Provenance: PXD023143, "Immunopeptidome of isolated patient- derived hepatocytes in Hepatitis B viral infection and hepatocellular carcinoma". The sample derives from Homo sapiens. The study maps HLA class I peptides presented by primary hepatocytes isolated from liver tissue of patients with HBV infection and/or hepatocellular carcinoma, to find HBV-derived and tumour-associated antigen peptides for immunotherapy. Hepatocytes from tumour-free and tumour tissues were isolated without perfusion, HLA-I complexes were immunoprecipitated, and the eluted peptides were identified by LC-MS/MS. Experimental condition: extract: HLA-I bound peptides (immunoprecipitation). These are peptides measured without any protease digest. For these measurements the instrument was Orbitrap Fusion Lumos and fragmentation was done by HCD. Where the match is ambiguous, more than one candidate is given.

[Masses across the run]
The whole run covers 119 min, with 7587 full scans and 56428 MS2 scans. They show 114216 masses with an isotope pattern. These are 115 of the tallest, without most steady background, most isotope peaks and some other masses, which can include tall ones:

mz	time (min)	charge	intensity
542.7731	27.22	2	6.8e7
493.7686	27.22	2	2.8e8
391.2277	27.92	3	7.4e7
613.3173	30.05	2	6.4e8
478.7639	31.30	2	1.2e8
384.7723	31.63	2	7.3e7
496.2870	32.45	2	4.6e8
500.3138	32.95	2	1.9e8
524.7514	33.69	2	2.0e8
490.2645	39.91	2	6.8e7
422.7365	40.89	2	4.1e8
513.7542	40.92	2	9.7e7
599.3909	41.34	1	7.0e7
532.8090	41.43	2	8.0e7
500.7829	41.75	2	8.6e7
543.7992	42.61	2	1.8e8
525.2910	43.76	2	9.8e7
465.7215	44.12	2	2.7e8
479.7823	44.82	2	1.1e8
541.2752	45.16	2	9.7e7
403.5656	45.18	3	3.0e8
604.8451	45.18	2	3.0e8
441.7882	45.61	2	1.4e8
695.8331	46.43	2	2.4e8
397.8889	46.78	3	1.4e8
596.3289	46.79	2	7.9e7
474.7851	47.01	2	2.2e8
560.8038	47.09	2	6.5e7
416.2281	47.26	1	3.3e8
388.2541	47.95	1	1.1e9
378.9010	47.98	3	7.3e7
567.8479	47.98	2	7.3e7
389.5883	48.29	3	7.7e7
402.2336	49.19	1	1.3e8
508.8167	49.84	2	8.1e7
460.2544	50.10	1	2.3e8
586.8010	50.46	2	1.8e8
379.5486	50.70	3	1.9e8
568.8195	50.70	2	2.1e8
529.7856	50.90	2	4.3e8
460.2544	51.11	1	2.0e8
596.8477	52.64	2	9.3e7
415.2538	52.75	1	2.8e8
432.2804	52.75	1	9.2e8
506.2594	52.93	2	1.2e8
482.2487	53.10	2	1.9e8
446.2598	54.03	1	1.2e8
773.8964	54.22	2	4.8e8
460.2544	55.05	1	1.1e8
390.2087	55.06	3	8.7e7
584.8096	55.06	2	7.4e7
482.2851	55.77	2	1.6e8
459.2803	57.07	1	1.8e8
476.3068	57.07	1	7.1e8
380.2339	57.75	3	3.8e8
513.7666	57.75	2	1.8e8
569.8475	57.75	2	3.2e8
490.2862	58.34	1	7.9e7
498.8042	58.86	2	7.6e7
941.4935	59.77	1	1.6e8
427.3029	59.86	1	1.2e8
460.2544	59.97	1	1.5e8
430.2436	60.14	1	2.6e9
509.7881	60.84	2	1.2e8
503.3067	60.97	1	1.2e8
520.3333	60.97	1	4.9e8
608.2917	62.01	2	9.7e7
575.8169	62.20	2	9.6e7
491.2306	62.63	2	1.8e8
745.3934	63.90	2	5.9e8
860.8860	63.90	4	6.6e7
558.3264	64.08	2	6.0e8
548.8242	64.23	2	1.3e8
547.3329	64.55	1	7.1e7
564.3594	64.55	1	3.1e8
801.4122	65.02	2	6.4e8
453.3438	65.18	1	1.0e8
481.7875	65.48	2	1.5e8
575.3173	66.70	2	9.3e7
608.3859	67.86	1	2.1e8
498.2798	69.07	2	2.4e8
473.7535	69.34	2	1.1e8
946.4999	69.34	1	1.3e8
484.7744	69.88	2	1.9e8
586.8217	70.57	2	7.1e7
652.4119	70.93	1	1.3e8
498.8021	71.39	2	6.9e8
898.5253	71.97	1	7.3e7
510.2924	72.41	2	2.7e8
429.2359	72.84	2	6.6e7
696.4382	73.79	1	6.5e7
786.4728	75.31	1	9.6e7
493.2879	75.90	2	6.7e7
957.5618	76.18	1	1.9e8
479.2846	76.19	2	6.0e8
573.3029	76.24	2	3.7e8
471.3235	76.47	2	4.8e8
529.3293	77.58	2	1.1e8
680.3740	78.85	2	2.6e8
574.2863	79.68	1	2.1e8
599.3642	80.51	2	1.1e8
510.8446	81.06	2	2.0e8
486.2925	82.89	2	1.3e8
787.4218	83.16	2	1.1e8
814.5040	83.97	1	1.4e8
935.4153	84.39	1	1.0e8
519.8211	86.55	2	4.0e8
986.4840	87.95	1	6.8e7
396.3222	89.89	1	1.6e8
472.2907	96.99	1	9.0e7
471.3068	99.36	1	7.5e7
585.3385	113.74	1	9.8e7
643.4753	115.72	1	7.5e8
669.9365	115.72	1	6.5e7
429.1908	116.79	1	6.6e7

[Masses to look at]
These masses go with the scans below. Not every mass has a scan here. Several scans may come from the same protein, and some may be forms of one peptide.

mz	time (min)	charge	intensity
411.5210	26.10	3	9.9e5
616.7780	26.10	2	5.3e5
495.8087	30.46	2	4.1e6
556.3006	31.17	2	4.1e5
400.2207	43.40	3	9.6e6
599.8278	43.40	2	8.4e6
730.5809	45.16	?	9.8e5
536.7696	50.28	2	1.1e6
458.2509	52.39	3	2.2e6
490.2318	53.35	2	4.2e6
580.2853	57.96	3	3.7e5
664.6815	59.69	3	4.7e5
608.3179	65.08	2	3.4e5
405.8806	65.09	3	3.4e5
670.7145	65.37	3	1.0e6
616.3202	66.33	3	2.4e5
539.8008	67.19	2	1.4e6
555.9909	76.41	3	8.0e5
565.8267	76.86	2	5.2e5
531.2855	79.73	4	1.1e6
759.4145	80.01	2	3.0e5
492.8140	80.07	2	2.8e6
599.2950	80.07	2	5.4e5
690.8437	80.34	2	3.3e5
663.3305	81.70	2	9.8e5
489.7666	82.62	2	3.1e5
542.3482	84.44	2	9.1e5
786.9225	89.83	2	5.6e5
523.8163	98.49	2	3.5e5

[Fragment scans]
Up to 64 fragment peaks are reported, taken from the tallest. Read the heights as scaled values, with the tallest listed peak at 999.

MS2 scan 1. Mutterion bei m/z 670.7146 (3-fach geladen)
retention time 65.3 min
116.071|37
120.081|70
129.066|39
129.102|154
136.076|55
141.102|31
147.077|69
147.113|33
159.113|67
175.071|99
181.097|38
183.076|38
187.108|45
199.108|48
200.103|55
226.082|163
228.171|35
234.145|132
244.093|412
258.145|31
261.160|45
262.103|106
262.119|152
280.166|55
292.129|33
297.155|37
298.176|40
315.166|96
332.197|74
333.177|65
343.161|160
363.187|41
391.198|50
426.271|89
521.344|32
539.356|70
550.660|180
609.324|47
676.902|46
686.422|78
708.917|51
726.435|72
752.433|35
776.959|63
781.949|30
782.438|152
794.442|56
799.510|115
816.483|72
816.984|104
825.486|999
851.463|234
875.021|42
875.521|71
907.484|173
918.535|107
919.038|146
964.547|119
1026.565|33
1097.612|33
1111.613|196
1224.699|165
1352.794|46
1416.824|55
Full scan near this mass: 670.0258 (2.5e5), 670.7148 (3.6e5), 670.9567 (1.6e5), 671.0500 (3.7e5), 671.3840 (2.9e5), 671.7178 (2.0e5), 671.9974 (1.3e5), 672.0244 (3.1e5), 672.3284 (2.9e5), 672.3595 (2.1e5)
Assigned peaks:
- y1, 147.113
- y2, 234.145
- y3, 363.187
- y5, 609.324
- y7, 794.442
- y8, 851.463
- y9, 964.547
- y10, 1111.613
- y11, 1224.699
- y12, 1352.794
- y12++, 676.902
- y13++, 726.435
- y14++, 776.959
- y15++, 825.486
- y16++, 875.021
- y17++, 918.535
- b2, 175.071
- b3, 262.103
- y1-H2O, 129.102
- y15-H2O++, 816.483
- b3-H2O, 244.093
- b4-H2O, 343.161
- a2, 147.077
- SV-CO internal, 159.113
- PT-H2O internal, 181.097
- SV internal, 187.108
- PT internal, 199.108
- VK internal, 228.171
- LF internal, 261.160
- VPT-H2O internal, 280.166
- VPT internal, 298.176
- PTVK internal, 426.271
- PTVKL internal, 539.356
- PTVKLF internal, 686.422
- imm(F), 120.081
- y15-H2O++ isotope, 816.984
- y16++ isotope, 875.521
- y17++ isotope, 919.038
Rank 1: SSSVPTVKLFIGGKFVESK
Estimated confidence: 0.99
Protein: Methylmalonate-semialdehyde/malonate-semialdehyde dehydrogenase [acylating], mitochondrial (ALDH6A1, Q02252)

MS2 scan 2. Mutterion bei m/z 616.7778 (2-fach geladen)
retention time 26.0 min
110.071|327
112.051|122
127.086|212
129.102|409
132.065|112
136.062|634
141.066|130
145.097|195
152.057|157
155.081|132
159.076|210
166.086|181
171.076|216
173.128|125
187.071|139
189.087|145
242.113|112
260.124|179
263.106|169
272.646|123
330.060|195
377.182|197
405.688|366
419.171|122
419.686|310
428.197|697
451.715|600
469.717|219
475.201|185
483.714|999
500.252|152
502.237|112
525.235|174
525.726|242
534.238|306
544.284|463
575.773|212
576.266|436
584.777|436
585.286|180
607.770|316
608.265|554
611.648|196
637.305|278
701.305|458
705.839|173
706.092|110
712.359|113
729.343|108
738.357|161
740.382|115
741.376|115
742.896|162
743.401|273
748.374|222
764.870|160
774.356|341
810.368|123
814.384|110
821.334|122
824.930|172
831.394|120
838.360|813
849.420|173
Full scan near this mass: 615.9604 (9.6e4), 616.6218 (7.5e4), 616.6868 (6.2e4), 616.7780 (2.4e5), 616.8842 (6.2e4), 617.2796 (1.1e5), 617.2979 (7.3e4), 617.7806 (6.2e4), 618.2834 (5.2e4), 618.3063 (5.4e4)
Assigned peaks:
- y1, 166.086
- y7, 814.384
- b3, 419.171
- b6, 701.305
- b7, 838.360
- b7++, 419.686
- b8++, 483.714
- b9++, 534.238
- y3-H2O, 377.182
- b6-CH4SO, 637.305
- b7-NH3, 821.334
- b8-NH3++, 475.201
- b9-H2O++, 525.235
- b9-NH3++, 525.726
- a7, 810.368
- p-CH4SO++, 584.777
- p-H2O++, 607.770
- p-NH3++, 608.265
- imm(H), 110.071
Rank 1: RDM[+15.9949]PANHQTF
Estimated confidence: 0.99
Protein: Atos homolog protein A (ATOSA, Q32MH5)

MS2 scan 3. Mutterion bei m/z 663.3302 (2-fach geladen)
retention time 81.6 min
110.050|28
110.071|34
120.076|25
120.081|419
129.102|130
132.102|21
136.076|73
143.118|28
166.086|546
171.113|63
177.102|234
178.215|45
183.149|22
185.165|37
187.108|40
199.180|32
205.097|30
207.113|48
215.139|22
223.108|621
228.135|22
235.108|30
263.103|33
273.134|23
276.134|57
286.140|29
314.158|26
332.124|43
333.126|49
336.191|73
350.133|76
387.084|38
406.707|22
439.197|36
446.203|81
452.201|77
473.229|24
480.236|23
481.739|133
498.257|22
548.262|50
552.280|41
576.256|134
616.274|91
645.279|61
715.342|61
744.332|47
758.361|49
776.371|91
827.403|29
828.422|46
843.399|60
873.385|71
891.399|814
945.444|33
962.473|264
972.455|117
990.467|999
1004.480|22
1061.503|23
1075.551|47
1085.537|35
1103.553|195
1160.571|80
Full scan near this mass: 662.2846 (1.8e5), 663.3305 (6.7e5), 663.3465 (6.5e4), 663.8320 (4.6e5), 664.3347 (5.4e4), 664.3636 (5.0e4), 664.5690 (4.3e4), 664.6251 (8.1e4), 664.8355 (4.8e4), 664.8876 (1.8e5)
Assigned peaks:
- y1, 166.086
- y2, 223.108
- y3, 336.191
- b2, 276.134
- b3, 439.197
- b4, 576.256
- b6, 776.371
- b7, 891.399
- b7++, 446.203
- b8, 990.467
- b9, 1103.553
- b9++, 552.280
- b10, 1160.571
- y2-H2O, 205.097
- b5-H2O, 645.279
- b6-H2O, 758.361
- b7-H2O, 873.385
- b8-H2O, 972.455
- b9-H2O, 1085.537
- a4, 548.262
- a8, 962.473
- a9, 1075.551
- IG-CO internal, 143.118
- IG internal, 171.113
- imm(H), 110.071
- imm(F), 120.081
- imm(Y), 136.076
Rank 1: FQYHSLDVIGF
Estimated confidence: 0.95
Protein: UDP-glucuronosyltransferase 2B7 (UGT2B7, P16662) (or a close relative)

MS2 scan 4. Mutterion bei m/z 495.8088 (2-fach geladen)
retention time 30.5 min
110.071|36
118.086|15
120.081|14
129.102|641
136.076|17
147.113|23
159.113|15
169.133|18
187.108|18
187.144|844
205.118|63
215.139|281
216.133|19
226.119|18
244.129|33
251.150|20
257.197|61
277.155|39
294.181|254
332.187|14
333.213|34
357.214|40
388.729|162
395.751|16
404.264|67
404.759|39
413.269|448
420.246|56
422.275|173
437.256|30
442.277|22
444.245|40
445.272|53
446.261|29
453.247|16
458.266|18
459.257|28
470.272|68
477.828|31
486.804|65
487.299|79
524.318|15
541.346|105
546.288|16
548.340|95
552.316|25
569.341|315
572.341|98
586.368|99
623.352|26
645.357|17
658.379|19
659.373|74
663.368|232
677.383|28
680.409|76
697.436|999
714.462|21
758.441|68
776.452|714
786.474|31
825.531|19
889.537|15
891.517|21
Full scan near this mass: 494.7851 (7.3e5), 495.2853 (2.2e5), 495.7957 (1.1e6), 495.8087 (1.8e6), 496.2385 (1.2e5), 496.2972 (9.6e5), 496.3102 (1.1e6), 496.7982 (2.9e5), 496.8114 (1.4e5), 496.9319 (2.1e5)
Assigned peaks:
- y2, 294.181
- y3, 422.275
- b4, 470.272
- b5, 569.341
- b6, 697.436
- b7, 825.531
- b7++, 413.269
- y2-NH3, 277.155
- b4-NH3, 453.247
- b5-NH3, 552.316
- b6-NH3, 680.409
- b7-H2O++, 404.264
- b7-NH3++, 404.759
- a4, 442.277
- a5, 541.346
- p-H2O++, 486.804
- p-NH3++, 487.299
- imm(F), 120.081
Rank 1: REALVKKF
Estimated confidence: 0.99
Protein: Telomeric repeat-binding factor 2-interacting protein 1 (TERF2IP, Q9NYB0)
Further peaks fit a co-eluting peptide: TIIDKSKSV (2+), giving y1 118.086, y2 205.118, b2 215.139, y3 333.213, y4 420.246, y5 548.340, b6 658.379, y6 663.368, y7 776.452, b7 786.474, y8 889.537

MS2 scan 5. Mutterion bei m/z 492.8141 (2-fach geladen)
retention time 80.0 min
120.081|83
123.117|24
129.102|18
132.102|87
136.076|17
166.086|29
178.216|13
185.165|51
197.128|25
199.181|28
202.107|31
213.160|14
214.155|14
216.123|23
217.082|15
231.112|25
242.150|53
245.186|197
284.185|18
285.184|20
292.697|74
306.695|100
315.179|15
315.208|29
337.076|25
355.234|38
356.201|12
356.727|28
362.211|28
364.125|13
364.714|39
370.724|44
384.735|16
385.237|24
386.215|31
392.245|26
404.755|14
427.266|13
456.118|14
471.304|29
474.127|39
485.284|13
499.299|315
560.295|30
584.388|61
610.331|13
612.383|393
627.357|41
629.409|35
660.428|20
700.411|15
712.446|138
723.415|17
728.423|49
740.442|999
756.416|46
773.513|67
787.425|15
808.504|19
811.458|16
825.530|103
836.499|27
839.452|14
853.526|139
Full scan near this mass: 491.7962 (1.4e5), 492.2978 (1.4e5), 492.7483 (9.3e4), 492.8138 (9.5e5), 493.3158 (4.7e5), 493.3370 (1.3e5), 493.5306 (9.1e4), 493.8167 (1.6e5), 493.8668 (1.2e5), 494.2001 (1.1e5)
Assigned peaks:
- y1, 132.102
- y2, 245.186
- b3, 315.179
- b4, 386.215
- b5, 499.299
- b6, 612.383
- b6++, 306.695
- b7, 740.442
- b7++, 370.724
- b8, 853.526
- b8++, 427.266
- y3-H2O, 355.234
- b7-NH3, 723.415
- b7-NH3++, 362.211
- b8-NH3, 836.499
- a5, 471.304
- a6, 584.388
- a7, 712.446
- a8, 825.530
- LQ-CO internal, 214.155
- LQ internal, 242.150
Rank 1: SRAALLQLL
Estimated confidence: 0.99
Protein: Lysosomal acid phosphatase (ACP2, P11117)

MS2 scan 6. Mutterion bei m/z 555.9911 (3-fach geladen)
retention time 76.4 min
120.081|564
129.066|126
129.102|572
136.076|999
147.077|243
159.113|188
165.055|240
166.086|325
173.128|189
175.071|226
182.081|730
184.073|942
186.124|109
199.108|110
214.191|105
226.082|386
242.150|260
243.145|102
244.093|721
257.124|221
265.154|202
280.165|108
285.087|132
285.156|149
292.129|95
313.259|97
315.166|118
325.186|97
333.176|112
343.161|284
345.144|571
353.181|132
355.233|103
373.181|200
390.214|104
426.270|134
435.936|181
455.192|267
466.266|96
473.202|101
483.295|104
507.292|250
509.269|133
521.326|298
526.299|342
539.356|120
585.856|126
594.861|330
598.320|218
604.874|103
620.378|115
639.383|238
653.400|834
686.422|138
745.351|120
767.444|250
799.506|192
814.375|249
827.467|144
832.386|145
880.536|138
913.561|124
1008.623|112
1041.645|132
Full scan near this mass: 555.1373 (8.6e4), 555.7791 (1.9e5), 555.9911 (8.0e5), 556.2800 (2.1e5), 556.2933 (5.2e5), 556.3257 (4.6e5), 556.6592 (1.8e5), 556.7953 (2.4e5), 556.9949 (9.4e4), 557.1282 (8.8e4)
Relative to scan 1, this peptide measures about 344.17 Da lighter. Recurring here: scan 1's b2. Moved by the same mass: scan 1's y5 to 265.154 (y2 here), y8 to 507.292 (y5 here), y9 to 620.378 (y6 here), y10 to 767.444 (y7 here), y11 to 880.536 (y8 here).
Assigned peaks:
- y2, 265.154
- y5, 507.292
- y6, 620.378
- y7, 767.444
- y8, 880.536
- y9, 1008.623
- y11++, 604.874
- y12++, 653.400
- b2, 175.071
- b3-H2O, 244.093
- b4-H2O, 343.161
- a2, 147.077
- GGK internal, 243.145
- GGKF internal, 390.214
- PTVK internal, 426.270
- PTVKL internal, 539.356
- PTVKLF internal, 686.422
- imm(F), 120.081
Rank 1: SSSVPTVKLFIGGKFV
Estimated confidence: 0.99
Protein: Methylmalonate-semialdehyde/malonate-semialdehyde dehydrogenase [acylating], mitochondrial (ALDH6A1, Q02252)

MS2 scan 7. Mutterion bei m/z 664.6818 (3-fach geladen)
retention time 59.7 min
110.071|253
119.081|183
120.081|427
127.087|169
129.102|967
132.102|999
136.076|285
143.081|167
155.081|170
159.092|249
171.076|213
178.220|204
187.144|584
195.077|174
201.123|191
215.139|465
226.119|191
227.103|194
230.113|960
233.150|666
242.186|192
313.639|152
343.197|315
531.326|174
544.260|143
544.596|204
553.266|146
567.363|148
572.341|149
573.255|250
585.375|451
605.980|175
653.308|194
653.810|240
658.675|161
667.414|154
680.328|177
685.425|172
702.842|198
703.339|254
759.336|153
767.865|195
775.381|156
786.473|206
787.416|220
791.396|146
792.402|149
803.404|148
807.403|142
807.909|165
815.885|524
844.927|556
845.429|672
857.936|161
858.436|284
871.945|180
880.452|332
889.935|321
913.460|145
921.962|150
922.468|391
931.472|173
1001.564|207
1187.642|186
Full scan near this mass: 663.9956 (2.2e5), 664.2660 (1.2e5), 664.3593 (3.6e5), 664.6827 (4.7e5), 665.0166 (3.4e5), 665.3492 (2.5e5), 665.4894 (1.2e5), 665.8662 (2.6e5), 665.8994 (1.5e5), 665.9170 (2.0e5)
Assigned peaks:
- y1, 132.102
- y2, 233.150
- b2, 230.113
- b3, 343.197
- b5, 572.341
- b6, 685.425
- b7, 786.473
- b9, 1001.564
- b10, 1187.642
- b13++, 787.416
- b14++, 844.927
- b15++, 880.452
- y2-H2O, 215.139
- b6-H2O, 667.414
- b16-H2O++, 921.962
- p-H2O+++, 658.675
- imm(W), 159.092
- b14++ isotope, 845.429
Rank 1: TQLKTITSQWKEEDATL
Estimated confidence: 0.99
Protein: Methylmalonate-semialdehyde/malonate-semialdehyde dehydrogenase [acylating], mitochondrial (ALDH6A1, Q02252)

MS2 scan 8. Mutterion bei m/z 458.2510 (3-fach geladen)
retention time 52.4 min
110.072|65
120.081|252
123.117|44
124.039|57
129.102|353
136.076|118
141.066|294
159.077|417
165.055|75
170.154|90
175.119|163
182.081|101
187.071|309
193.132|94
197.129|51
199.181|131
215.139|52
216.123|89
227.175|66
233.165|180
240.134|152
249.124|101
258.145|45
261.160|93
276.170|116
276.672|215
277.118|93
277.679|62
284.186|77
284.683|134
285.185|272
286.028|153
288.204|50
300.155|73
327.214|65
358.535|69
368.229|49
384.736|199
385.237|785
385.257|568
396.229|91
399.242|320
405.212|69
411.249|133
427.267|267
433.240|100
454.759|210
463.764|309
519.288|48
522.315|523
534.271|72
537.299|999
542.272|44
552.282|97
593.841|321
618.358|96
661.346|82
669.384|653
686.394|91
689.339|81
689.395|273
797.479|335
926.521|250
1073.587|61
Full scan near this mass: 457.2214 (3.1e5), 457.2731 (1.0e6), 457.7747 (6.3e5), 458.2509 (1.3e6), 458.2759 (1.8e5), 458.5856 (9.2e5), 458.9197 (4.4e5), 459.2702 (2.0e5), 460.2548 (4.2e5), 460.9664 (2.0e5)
Assigned peaks:
- y1, 175.119
- y2, 288.204
- y3, 385.257
- y3++, 193.132
- y4, 522.315
- y5, 669.384
- y6, 797.479
- y6++, 399.242
- y7, 926.521
- y7++, 463.764
- y8, 1073.587
- y8++, 537.299
- y8+++, 358.535
- y9++, 593.841
- y9+++, 396.229
- b2, 187.071
- b3, 300.155
- y3-NH3, 368.229
- y7-H2O++, 454.759
- b9-H2O++, 534.271
- a2, 159.077
- IF-CO internal, 233.165
- EK-H2O internal, 240.134
- FE-CO internal, 249.124
- EK internal, 258.145
- IF internal, 261.160
- KF internal, 276.170
- FE internal, 277.118
- FEK internal, 405.212
- EKFH internal, 542.272
- FEKF internal, 552.282
- imm(H), 110.072
- imm(F), 120.081
Rank 1: GEIFEKFHPIR
Estimated confidence: 0.99
Protein: NADH dehydrogenase [ubiquinone] 1 subunit C2 (NDUFC2, O95298)

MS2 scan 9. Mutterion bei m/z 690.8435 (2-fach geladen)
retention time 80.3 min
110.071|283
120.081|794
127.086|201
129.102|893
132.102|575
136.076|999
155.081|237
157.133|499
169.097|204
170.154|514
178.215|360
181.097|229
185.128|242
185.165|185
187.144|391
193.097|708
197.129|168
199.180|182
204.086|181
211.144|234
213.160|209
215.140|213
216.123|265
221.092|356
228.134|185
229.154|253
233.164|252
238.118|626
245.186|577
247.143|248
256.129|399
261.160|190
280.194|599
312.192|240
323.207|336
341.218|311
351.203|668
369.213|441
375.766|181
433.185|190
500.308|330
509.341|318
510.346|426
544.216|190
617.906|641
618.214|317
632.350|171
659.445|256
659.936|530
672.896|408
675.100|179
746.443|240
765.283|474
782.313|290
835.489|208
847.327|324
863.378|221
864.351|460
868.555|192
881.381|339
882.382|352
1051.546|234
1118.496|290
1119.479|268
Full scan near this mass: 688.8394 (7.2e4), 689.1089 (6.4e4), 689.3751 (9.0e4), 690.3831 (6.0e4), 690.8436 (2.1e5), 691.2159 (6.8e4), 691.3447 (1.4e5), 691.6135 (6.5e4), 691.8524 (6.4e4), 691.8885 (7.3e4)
Assigned peaks:
- y1, 132.102
- y2, 245.186
- y5, 500.308
- y7, 746.443
- b2, 221.092
- b7, 782.313
- b8, 881.381
- b6-NH3, 618.214
- b7-NH3, 765.283
- b8-NH3, 864.351
- b11-H2O, 1118.496
- b11-NH3, 1119.479
- a2, 193.097
- GPT-H2O internal, 238.118
- GPT internal, 256.129
- PTI internal, 312.192
- GPTI internal, 369.213
- NGNF internal, 433.185
- imm(F), 120.081
- imm(Y), 136.076
- b8 isotope, 882.382
Rank 1: GYENGNFVGPTII
Estimated confidence: 0.99
Protein: Methylmalonate-semialdehyde/malonate-semialdehyde dehydrogenase [acylating], mitochondrial (ALDH6A1, Q02252)

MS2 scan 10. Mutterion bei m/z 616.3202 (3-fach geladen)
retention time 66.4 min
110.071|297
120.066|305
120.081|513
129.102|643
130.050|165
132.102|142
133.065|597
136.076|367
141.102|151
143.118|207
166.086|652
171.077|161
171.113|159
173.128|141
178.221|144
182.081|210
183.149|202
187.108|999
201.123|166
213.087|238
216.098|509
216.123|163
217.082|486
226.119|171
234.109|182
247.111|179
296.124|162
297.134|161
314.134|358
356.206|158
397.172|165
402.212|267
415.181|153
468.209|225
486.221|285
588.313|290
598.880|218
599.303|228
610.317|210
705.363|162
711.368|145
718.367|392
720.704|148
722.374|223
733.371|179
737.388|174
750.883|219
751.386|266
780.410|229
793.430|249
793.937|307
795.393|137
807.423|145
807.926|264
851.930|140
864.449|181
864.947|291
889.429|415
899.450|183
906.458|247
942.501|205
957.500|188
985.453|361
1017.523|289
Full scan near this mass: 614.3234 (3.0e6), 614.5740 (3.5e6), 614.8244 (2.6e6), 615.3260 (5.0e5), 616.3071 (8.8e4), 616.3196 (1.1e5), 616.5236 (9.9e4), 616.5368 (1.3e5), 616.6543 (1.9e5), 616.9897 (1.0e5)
Assigned peaks:
- y1, 120.066
- y2, 234.109
- y7, 733.371
- b5, 718.367
- b7, 889.429
- b8, 1017.523
- b12++, 722.374
- b13++, 750.883
- b14++, 807.423
- b15++, 864.449
- y2-H2O, 216.098
- y2-NH3, 217.082
- p-H2O+++, 610.317
- PDT-H2O internal, 296.124
- PDT internal, 314.134
- imm(F), 120.081
- b13++ isotope, 751.386
- b14++ isotope, 807.926
- b15++ isotope, 864.947
Rank 1: LWRFDGNKPDTLGLNT
Estimated confidence: 0.99
Protein: UDP-glucuronosyltransferase 2B7 (UGT2B7, P16662) (or a close relative)

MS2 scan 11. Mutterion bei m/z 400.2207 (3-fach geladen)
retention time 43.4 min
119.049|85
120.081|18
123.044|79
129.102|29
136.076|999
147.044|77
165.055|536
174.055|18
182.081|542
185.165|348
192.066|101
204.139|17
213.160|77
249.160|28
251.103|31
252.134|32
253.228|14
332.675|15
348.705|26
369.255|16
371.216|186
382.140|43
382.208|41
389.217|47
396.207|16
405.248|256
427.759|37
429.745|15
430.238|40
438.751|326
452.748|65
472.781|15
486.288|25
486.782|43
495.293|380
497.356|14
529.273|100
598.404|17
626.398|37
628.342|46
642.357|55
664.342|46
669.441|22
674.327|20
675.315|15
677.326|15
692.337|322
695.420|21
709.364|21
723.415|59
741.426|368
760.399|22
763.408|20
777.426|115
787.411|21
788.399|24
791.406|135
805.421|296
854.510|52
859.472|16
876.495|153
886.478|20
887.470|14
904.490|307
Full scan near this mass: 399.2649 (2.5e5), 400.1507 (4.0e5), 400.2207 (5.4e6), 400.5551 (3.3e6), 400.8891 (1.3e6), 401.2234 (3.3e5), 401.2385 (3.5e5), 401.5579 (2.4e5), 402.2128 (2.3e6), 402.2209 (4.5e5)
Assigned peaks:
- y1, 182.081
- b2, 213.160
- b4, 497.356
- b5, 626.398
- b6, 741.426
- b6++, 371.216
- b7, 904.490
- b7++, 452.748
- b6-H2O, 723.415
- b7-H2O, 886.478
- b7-NH3, 887.470
- a2, 185.165
- a5, 598.404
- a7, 876.495
- KRED internal, 529.273
- imm(Y), 136.076
Rank 1: LVKREDYLY
Estimated confidence: 0.99
Protein: NADH dehydrogenase [ubiquinone] 1 subunit C2 (NDUFC2, O95298) (or a close relative)

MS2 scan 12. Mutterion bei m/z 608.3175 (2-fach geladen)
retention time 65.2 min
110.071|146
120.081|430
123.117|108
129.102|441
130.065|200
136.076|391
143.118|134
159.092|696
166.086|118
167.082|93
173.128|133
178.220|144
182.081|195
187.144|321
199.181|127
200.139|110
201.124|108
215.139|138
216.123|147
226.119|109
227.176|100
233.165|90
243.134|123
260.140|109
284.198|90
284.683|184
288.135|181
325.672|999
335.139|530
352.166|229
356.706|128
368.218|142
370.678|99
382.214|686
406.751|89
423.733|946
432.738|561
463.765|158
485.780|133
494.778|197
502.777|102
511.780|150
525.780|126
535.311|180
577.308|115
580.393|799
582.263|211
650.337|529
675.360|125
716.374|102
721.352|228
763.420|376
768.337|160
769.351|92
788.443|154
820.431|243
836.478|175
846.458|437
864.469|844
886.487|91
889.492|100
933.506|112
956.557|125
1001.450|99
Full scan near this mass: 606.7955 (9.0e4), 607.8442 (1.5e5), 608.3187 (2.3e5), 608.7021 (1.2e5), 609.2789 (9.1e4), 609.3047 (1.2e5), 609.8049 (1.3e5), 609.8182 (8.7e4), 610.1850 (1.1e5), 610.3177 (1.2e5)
Assigned peaks:
- y1, 166.086
- y2, 352.166
- b5, 535.311
- b6, 650.337
- b6++, 325.672
- b7, 763.420
- b7++, 382.214
- b8, 864.469
- b8++, 432.738
- b9++, 525.780
- b8-H2O, 846.458
- b8-H2O++, 423.733
- a8, 836.478
- LT-CO internal, 187.144
- LT internal, 215.139
- TW-CO internal, 260.140
- TW internal, 288.135
- imm(H), 110.071
- imm(F), 120.081
- imm(W), 159.092
Rank 1: RVAAHDLTWF
Estimated confidence: 0.99
Protein: UDP-glucuronosyltransferase 2B7 (UGT2B7, P16662) (or a close relative)

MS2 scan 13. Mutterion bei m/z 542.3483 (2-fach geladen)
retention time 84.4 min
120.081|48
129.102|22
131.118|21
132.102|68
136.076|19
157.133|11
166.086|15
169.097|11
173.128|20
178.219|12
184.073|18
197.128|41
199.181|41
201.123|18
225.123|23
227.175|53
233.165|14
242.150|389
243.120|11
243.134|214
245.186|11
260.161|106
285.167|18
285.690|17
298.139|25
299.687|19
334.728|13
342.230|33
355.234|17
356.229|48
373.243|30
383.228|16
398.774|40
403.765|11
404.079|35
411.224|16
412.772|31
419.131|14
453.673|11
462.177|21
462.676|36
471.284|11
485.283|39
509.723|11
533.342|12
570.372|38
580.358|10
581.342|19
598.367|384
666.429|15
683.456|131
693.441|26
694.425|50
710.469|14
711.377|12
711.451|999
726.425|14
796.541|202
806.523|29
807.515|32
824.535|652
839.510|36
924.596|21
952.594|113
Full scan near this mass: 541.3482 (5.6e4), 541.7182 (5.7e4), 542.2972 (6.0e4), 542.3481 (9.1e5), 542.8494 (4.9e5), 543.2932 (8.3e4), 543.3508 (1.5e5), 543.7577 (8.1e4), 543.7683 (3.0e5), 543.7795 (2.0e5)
Assigned peaks:
- y1, 132.102
- y2, 260.161
- y3, 373.243
- b2, 285.167
- b4, 485.283
- b5, 598.367
- b5++, 299.687
- b6, 711.451
- b6++, 356.229
- b7, 824.535
- b7++, 412.772
- b8, 952.594
- y2-H2O, 242.150
- y2-NH3, 243.134
- y3-H2O, 355.234
- b5-H2O, 580.358
- b5-NH3, 581.342
- b6-H2O, 693.441
- b6-NH3, 694.425
- b7-H2O, 806.523
- b7-NH3, 807.515
- b7-H2O++, 403.765
- a5, 570.372
- a6, 683.456
- a7, 796.541
- a8, 924.596
- p-H2O++, 533.342
- SL-CO internal, 173.128
- LL-CO internal, 199.181
- SL internal, 201.123
- LL internal, 227.175
Rank 1: QRSLLLLQL
Estimated confidence: 0.99
Protein: Cation-independent mannose-6-phosphate receptor (IGF2R, P11717)

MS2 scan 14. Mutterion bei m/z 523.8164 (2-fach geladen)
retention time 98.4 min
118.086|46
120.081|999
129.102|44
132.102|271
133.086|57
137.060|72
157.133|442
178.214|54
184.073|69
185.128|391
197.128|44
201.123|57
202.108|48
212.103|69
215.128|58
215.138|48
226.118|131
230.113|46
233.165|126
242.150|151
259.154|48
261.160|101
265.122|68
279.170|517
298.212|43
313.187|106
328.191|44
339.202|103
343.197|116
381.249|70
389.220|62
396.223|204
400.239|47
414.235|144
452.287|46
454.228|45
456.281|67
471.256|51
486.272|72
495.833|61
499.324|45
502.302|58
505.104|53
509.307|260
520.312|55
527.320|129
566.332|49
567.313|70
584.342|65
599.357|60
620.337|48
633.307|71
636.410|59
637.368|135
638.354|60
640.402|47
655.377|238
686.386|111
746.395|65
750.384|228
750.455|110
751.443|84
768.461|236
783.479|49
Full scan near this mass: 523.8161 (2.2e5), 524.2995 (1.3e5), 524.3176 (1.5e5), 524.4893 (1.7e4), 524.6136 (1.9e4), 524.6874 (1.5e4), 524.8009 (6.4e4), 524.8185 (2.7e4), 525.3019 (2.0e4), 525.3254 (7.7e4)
Assigned peaks:
- y1, 132.102
- y2, 279.170
- y4, 520.312
- b2, 185.128
- b3, 313.187
- b4, 414.235
- b5, 527.320
- b6, 655.377
- b7, 768.461
- y2-H2O, 261.160
- y4-H2O, 502.302
- b4-H2O, 396.223
- b5-H2O, 509.307
- b6-H2O, 637.368
- b6-NH3, 638.354
- b7-H2O, 750.455
- a2, 157.133
- a5, 499.324
- TI-H2O internal, 197.128
- QT-H2O internal, 212.103
- TI internal, 215.138
- QT internal, 230.113
- LQ internal, 242.150
- LQT internal, 343.197
- QLF internal, 389.220
- LQTI internal, 456.281
- QTIQ internal, 471.256
- imm(F), 120.081
Rank 1: ALQTIQLFL
Estimated confidence: 0.99
Protein: Dystonin (DST, Q03001)

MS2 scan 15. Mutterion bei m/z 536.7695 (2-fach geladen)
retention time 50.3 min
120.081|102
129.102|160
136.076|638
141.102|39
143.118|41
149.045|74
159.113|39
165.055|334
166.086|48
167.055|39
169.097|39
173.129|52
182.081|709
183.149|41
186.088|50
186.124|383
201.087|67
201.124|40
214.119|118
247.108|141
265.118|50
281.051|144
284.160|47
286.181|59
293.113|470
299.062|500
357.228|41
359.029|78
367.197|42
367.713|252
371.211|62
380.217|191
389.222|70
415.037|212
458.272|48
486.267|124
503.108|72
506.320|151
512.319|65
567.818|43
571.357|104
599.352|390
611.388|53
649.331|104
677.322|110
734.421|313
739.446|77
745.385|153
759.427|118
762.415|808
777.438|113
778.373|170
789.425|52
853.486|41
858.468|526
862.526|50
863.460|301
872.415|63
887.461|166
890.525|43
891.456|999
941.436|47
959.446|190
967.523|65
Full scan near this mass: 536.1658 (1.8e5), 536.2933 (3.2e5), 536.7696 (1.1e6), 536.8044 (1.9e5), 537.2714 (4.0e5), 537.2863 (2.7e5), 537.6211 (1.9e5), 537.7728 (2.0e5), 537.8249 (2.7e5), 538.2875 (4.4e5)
Assigned peaks:
- y1, 182.081
- y6, 872.415
- y7, 959.446
- b2, 201.124
- b3, 357.228
- b4, 486.267
- b5, 599.352
- b6, 762.415
- b7, 891.456
- y2-H2O, 293.113
- y7-H2O, 941.436
- b6-NH3, 745.385
- a2, 173.129
- a4, 458.272
- a5, 571.357
- a6, 734.421
- a7, 863.460
- imm(Y), 136.076
Rank 1: ISRELYEY
Estimated confidence: 0.99
Protein: Protein BUD31 homolog (BUD31, P41223)

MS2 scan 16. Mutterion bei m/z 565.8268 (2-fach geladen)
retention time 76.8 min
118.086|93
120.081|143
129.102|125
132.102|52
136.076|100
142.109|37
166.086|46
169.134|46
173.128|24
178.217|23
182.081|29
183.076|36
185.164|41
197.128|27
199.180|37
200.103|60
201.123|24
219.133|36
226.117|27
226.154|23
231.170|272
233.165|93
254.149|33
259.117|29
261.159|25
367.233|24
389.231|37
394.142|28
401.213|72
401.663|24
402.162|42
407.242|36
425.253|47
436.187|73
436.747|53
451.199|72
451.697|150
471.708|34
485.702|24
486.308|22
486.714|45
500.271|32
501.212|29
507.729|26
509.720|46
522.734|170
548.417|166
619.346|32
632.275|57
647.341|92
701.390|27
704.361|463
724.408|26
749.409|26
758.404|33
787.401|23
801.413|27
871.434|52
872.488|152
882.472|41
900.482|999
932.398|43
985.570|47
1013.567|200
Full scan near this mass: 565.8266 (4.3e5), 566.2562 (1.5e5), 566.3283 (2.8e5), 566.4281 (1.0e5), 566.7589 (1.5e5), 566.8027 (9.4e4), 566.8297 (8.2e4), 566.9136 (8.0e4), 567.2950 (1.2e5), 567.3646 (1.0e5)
Assigned peaks:
- y1, 118.086
- y2, 231.170
- b4, 500.271
- b5, 647.341
- b6, 704.361
- b7, 801.413
- b7++, 401.213
- b8, 900.482
- b9, 1013.567
- b8-H2O, 882.472
- a5, 619.346
- a8, 872.488
- a9, 985.570
- PV-CO internal, 169.134
- PV internal, 197.128
- IF-CO internal, 233.165
- GPV internal, 254.149
- IF internal, 261.159
- GPVL internal, 367.233
- imm(F), 120.081
Rank 1: KEEIFGPVLV
Estimated confidence: 0.99
Protein: Methylmalonate-semialdehyde/malonate-semialdehyde dehydrogenase [acylating], mitochondrial (ALDH6A1, Q02252)

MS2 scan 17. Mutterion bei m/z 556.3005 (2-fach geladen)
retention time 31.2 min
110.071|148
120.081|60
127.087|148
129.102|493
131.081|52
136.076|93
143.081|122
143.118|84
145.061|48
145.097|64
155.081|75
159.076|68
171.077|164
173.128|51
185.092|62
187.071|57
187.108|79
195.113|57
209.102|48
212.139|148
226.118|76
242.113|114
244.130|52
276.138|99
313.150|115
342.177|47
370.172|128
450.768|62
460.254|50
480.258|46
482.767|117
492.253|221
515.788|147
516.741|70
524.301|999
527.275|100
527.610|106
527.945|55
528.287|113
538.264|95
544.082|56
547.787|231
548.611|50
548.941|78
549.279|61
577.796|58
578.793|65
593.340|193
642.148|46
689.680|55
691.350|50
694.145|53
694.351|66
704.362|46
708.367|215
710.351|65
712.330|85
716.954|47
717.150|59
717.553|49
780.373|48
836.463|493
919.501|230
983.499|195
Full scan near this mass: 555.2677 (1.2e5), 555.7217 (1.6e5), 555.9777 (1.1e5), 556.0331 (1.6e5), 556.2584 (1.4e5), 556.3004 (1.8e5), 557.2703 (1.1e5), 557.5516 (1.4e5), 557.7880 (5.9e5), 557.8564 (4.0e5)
Assigned peaks:
- y4, 480.258
- y5, 593.340
- y6, 708.367
- y7, 836.463
- y8, 983.499
- y8++, 492.253
- b2, 276.138
- y8-CH4SO, 919.501
- y8-CH4SO++, 460.254
- b2-CH4SO, 212.139
- p-CH4SO++, 524.301
- p-NH3++, 547.787
- imm(F), 120.081
Rank 1: KM[+15.9949]KDLSARF
Estimated confidence: 0.99
Protein: Dystonin (DST, Q03001)

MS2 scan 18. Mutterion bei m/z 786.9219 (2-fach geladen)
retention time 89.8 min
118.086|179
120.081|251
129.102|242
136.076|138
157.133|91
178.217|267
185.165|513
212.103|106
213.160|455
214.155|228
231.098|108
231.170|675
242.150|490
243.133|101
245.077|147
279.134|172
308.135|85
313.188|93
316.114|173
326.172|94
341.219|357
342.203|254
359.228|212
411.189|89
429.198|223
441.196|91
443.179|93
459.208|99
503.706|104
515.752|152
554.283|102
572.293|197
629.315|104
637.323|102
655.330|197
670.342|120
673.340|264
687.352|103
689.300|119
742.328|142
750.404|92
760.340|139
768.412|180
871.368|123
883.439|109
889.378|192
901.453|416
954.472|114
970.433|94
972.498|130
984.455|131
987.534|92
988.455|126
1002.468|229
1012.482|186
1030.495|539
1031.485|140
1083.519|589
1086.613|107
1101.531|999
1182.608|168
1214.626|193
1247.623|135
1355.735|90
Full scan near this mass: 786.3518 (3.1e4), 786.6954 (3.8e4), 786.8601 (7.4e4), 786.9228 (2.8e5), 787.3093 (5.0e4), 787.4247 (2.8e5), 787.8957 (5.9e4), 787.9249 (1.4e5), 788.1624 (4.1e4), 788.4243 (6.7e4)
Assigned peaks:
- y1, 118.086
- y2, 231.170
- y3, 359.228
- b2, 213.160
- b3, 342.203
- b5, 572.293
- b6, 673.340
- b8, 901.453
- b9, 1030.495
- b10, 1101.531
- b11, 1214.626
- y3-H2O, 341.219
- b5-H2O, 554.283
- b6-H2O, 655.330
- b7-H2O, 768.412
- b8-H2O, 883.439
- b9-H2O, 1012.482
- b10-H2O, 1083.519
- a2, 185.165
- IQ-CO internal, 214.155
- ET internal, 231.098
- IQ internal, 242.150
- LE internal, 243.133
- DE internal, 245.077
- AIQ internal, 313.188
- DEA internal, 316.114
- LDEA internal, 429.198
- ETLD internal, 459.208
Rank 1: VLETETLDEAIQIV
Estimated confidence: 0.99
Protein: Methylmalonate-semialdehyde/malonate-semialdehyde dehydrogenase [acylating], mitochondrial (ALDH6A1, Q02252)

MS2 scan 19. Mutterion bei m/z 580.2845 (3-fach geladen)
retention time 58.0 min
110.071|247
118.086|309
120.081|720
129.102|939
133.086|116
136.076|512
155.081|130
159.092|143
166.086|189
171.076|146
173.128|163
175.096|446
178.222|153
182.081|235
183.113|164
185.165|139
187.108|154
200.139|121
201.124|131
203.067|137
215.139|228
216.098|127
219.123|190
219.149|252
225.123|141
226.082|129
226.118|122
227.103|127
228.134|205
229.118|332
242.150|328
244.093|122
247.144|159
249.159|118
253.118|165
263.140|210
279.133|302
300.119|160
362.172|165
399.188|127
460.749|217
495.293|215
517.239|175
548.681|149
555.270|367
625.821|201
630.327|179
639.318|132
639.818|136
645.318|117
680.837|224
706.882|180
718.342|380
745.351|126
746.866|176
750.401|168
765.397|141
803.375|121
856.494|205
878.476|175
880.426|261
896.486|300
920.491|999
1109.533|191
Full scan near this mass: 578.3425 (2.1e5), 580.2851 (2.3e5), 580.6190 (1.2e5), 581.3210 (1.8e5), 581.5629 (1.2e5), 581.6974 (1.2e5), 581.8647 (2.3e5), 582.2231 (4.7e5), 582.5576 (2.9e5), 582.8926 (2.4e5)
Assigned peaks:
- y1, 118.086
- b2, 203.067
- b3++, 166.086
- b4, 517.239
- b5, 630.327
- b6, 745.351
- b9, 1109.533
- b9++, 555.270
- b11++, 639.318
- b13++, 746.866
- y2-H2O, 229.118
- b12-H2O++, 680.837
- imm(H), 110.071
- imm(W), 159.092
- b11++ isotope, 639.818
Rank 1: SDKWIDIHNPATNEV
Estimated confidence: 0.99
Protein: Methylmalonate-semialdehyde/malonate-semialdehyde dehydrogenase [acylating], mitochondrial (ALDH6A1, Q02252)

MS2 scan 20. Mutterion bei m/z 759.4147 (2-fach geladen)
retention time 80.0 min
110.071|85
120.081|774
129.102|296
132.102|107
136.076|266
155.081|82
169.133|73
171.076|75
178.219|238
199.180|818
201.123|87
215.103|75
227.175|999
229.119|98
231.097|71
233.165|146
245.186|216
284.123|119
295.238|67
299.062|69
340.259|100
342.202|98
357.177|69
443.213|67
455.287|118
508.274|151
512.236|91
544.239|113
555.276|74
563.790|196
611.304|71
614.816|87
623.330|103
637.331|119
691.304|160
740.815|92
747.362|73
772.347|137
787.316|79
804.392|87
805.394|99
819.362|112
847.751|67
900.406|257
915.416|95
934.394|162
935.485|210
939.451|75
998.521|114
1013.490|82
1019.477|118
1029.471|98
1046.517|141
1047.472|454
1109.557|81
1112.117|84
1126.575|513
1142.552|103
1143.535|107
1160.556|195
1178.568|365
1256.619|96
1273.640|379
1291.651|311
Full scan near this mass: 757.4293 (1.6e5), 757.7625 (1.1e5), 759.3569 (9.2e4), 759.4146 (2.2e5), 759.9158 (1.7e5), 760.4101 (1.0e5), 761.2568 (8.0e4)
Assigned peaks:
- y1, 132.102
- y2, 245.186
- y8, 935.485
- y10, 1178.568
- y11, 1291.651
- b2, 227.175
- b3, 340.259
- b4, 455.287
- b9, 998.521
- b10, 1126.575
- b10++, 563.790
- b11, 1273.640
- y9-NH3, 1046.517
- y10-H2O, 1160.556
- b10-NH3, 1109.557
- b10-NH3++, 555.276
- b11-NH3, 1256.619
- a2, 199.180
- ID-CO internal, 201.123
- ID internal, 229.119
- LID internal, 342.202
- IDQ internal, 357.177
- imm(F), 120.081
Rank 1: ILIDQGKDDQFLL
Estimated confidence: 0.99
Protein: S-formylglutathione hydrolase (ESD, P10768)

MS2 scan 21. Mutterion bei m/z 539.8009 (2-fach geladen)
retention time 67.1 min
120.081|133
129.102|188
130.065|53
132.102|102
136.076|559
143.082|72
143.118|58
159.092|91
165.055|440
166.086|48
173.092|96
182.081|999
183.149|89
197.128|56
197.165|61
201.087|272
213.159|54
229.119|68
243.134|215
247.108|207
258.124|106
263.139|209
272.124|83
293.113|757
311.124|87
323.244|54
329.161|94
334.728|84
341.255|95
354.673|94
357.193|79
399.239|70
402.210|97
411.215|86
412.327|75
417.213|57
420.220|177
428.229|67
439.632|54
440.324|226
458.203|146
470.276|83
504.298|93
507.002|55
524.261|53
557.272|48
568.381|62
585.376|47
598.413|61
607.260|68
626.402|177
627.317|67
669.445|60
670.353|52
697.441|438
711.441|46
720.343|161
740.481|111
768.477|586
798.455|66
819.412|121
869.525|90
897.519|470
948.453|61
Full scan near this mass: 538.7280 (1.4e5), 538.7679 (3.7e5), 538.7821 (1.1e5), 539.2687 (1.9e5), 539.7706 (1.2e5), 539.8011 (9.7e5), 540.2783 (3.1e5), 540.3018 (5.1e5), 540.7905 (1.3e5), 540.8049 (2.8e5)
Assigned peaks:
- y1, 182.081
- y2, 311.124
- b3, 341.255
- b4, 440.324
- b5, 626.402
- b6, 697.441
- b7, 768.477
- b8, 897.519
- y2-H2O, 293.113
- b3-H2O, 323.244
- a4, 412.327
- a6, 669.445
- a7, 740.481
- a8, 869.525
- AA internal, 143.082
- AE-CO internal, 173.092
- AE internal, 201.087
- VL internal, 213.159
- WA internal, 258.124
- AAE internal, 272.124
- WAA internal, 329.161
- VWA internal, 357.193
- LVW internal, 399.239
- VWAA internal, 428.229
- WAAE internal, 458.203
- LVWA internal, 470.276
- imm(Y), 136.076
- imm(W), 159.092
Rank 1: KVLVWAAEY
Estimated confidence: 0.99
Protein: UDP-glucuronosyltransferase 2B7 (UGT2B7, P16662) (or a close relative)

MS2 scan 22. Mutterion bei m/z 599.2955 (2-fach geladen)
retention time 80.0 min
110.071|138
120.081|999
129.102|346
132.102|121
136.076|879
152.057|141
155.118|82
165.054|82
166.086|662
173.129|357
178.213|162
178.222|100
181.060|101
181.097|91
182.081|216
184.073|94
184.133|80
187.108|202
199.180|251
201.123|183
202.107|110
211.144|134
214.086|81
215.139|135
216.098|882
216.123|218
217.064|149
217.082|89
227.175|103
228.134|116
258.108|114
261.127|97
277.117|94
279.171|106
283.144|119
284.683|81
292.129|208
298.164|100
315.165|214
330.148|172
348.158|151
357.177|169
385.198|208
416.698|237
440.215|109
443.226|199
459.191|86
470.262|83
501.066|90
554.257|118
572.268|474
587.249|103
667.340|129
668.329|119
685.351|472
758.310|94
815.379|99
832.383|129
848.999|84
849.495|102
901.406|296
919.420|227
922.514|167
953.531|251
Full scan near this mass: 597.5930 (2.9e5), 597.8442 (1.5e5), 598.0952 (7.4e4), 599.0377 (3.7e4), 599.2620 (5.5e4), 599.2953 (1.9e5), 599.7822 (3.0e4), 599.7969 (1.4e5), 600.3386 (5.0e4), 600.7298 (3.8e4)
Assigned peaks:
- y1, 166.086
- y2, 279.171
- b2, 216.098
- b3, 315.165
- b4, 443.226
- b5, 572.268
- b6, 685.351
- b7, 832.383
- b8, 919.420
- b5-H2O, 554.257
- b6-H2O, 667.340
- b6-NH3, 668.329
- b8-H2O, 901.406
- IM[+15.9949]S-H2O internal, 330.148
- IM[+15.9949]S internal, 348.158
- VQE internal, 357.177
- VQEI internal, 470.262
- imm(F), 120.081
Rank 1: SQVQEIM[+15.9949]SIF
Estimated confidence: 0.99
Protein: UDP-glucuronosyltransferase 2B7 (UGT2B7, P16662)

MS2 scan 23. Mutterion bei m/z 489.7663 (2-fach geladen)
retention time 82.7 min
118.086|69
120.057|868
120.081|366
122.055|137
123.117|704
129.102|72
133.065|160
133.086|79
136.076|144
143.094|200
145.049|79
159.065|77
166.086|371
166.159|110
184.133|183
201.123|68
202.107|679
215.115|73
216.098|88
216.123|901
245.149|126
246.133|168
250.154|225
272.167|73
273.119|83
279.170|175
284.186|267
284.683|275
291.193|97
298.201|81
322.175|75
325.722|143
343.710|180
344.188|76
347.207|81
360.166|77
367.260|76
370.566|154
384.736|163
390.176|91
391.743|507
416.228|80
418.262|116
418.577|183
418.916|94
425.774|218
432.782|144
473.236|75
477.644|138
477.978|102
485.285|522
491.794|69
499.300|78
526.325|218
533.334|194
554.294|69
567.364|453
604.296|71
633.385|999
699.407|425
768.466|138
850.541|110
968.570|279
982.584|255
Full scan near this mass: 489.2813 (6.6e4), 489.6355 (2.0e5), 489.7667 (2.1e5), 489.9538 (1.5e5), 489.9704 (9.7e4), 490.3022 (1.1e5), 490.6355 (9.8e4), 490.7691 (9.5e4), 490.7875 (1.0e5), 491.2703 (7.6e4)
Assigned peaks:
- y1, 166.086
- y2, 279.170
- b2, 216.098
- b3, 273.119
- b5, 473.236
- b6-H2O, 554.294
- imm(F), 120.081
Rank 1: SQGLSVQLF
Estimated confidence: 0.90
Protein: Phosphoacetylglucosamine mutase (PGM3, O95394)

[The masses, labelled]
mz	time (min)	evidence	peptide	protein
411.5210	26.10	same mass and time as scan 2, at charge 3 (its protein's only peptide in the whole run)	RDM[+15.9949]PANHQTF	ATOSA (rests on one peptide)
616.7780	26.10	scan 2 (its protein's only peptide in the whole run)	RDM[+15.9949]PANHQTF	ATOSA (rests on one peptide)
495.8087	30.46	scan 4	REALVKKF	TERF2IP
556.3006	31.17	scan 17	KM[+15.9949]KDLSARF	DST
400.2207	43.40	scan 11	LVKREDYLY	NDUFC2 (or a close relative)
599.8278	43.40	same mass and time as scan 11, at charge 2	LVKREDYLY	NDUFC2 (or a close relative)
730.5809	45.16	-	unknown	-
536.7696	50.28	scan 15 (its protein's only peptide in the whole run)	ISRELYEY	BUD31 (rests on one peptide)
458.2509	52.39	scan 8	GEIFEKFHPIR	NDUFC2
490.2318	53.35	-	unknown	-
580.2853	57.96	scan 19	SDKWIDIHNPATNEV	ALDH6A1
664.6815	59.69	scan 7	TQLKTITSQWKEEDATL	ALDH6A1
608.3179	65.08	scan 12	RVAAHDLTWF	UGT2B7 (or a close relative)
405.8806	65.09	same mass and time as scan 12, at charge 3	RVAAHDLTWF	UGT2B7 (or a close relative)
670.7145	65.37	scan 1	SSSVPTVKLFIGGKFVESK	ALDH6A1
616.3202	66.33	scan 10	LWRFDGNKPDTLGLNT	UGT2B7 (or a close relative)
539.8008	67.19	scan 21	KVLVWAAEY	UGT2B7 (or a close relative)
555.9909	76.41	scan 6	SSSVPTVKLFIGGKFV	ALDH6A1
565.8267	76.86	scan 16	KEEIFGPVLV	ALDH6A1
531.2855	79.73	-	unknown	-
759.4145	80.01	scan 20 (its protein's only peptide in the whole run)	ILIDQGKDDQFLL	ESD (rests on one peptide)
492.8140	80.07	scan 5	SRAALLQLL	ACP2
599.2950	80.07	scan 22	SQVQEIM[+15.9949]SIF	UGT2B7
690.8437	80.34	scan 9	GYENGNFVGPTII	ALDH6A1
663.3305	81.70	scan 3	FQYHSLDVIGF	UGT2B7 (or a close relative)
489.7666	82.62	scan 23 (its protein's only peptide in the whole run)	SQGLSVQLF	PGM3 (rests on one peptide)
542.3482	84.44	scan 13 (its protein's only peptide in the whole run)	QRSLLLLQL	IGF2R (rests on one peptide)
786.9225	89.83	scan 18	VLETETLDEAIQIV	ALDH6A1
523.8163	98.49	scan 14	ALQTIQLFL	DST

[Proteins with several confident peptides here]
- Scans 1, 6, 7, 9, 16, 18 and 19: 7 peptides of Methylmalonate-semialdehyde/malonate-semialdehyde dehydrogenase [acylating], mitochondrial (ALDH6A1, Q02252). These scans cover residues 34-67, 392-404, 415-438 and 507-523 of its 535 residues.
- Scans 3, 10, 12, 21 and 22: 5 peptides of UDP-glucuronosyltransferase 2B7 (UGT2B7, P16662). These scans cover residues 25-33, 110-119, 336-351 and 477-496 of its 529 residues. 4 of the peptides could also come from a close relative.
- Scans 8 and 11: 2 peptides of NADH dehydrogenase [ubiquinone] 1 subunit C2 (NDUFC2, O95298). These scans cover residues 74-82 and 109-119 of its 119 residues. 1 of the peptides could also come from a close relative.
- Scans 14 and 17: 2 peptides of Dystonin (DST, Q03001). These scans cover residues 1491-1499 and 4239-4247 of its 7570 residues.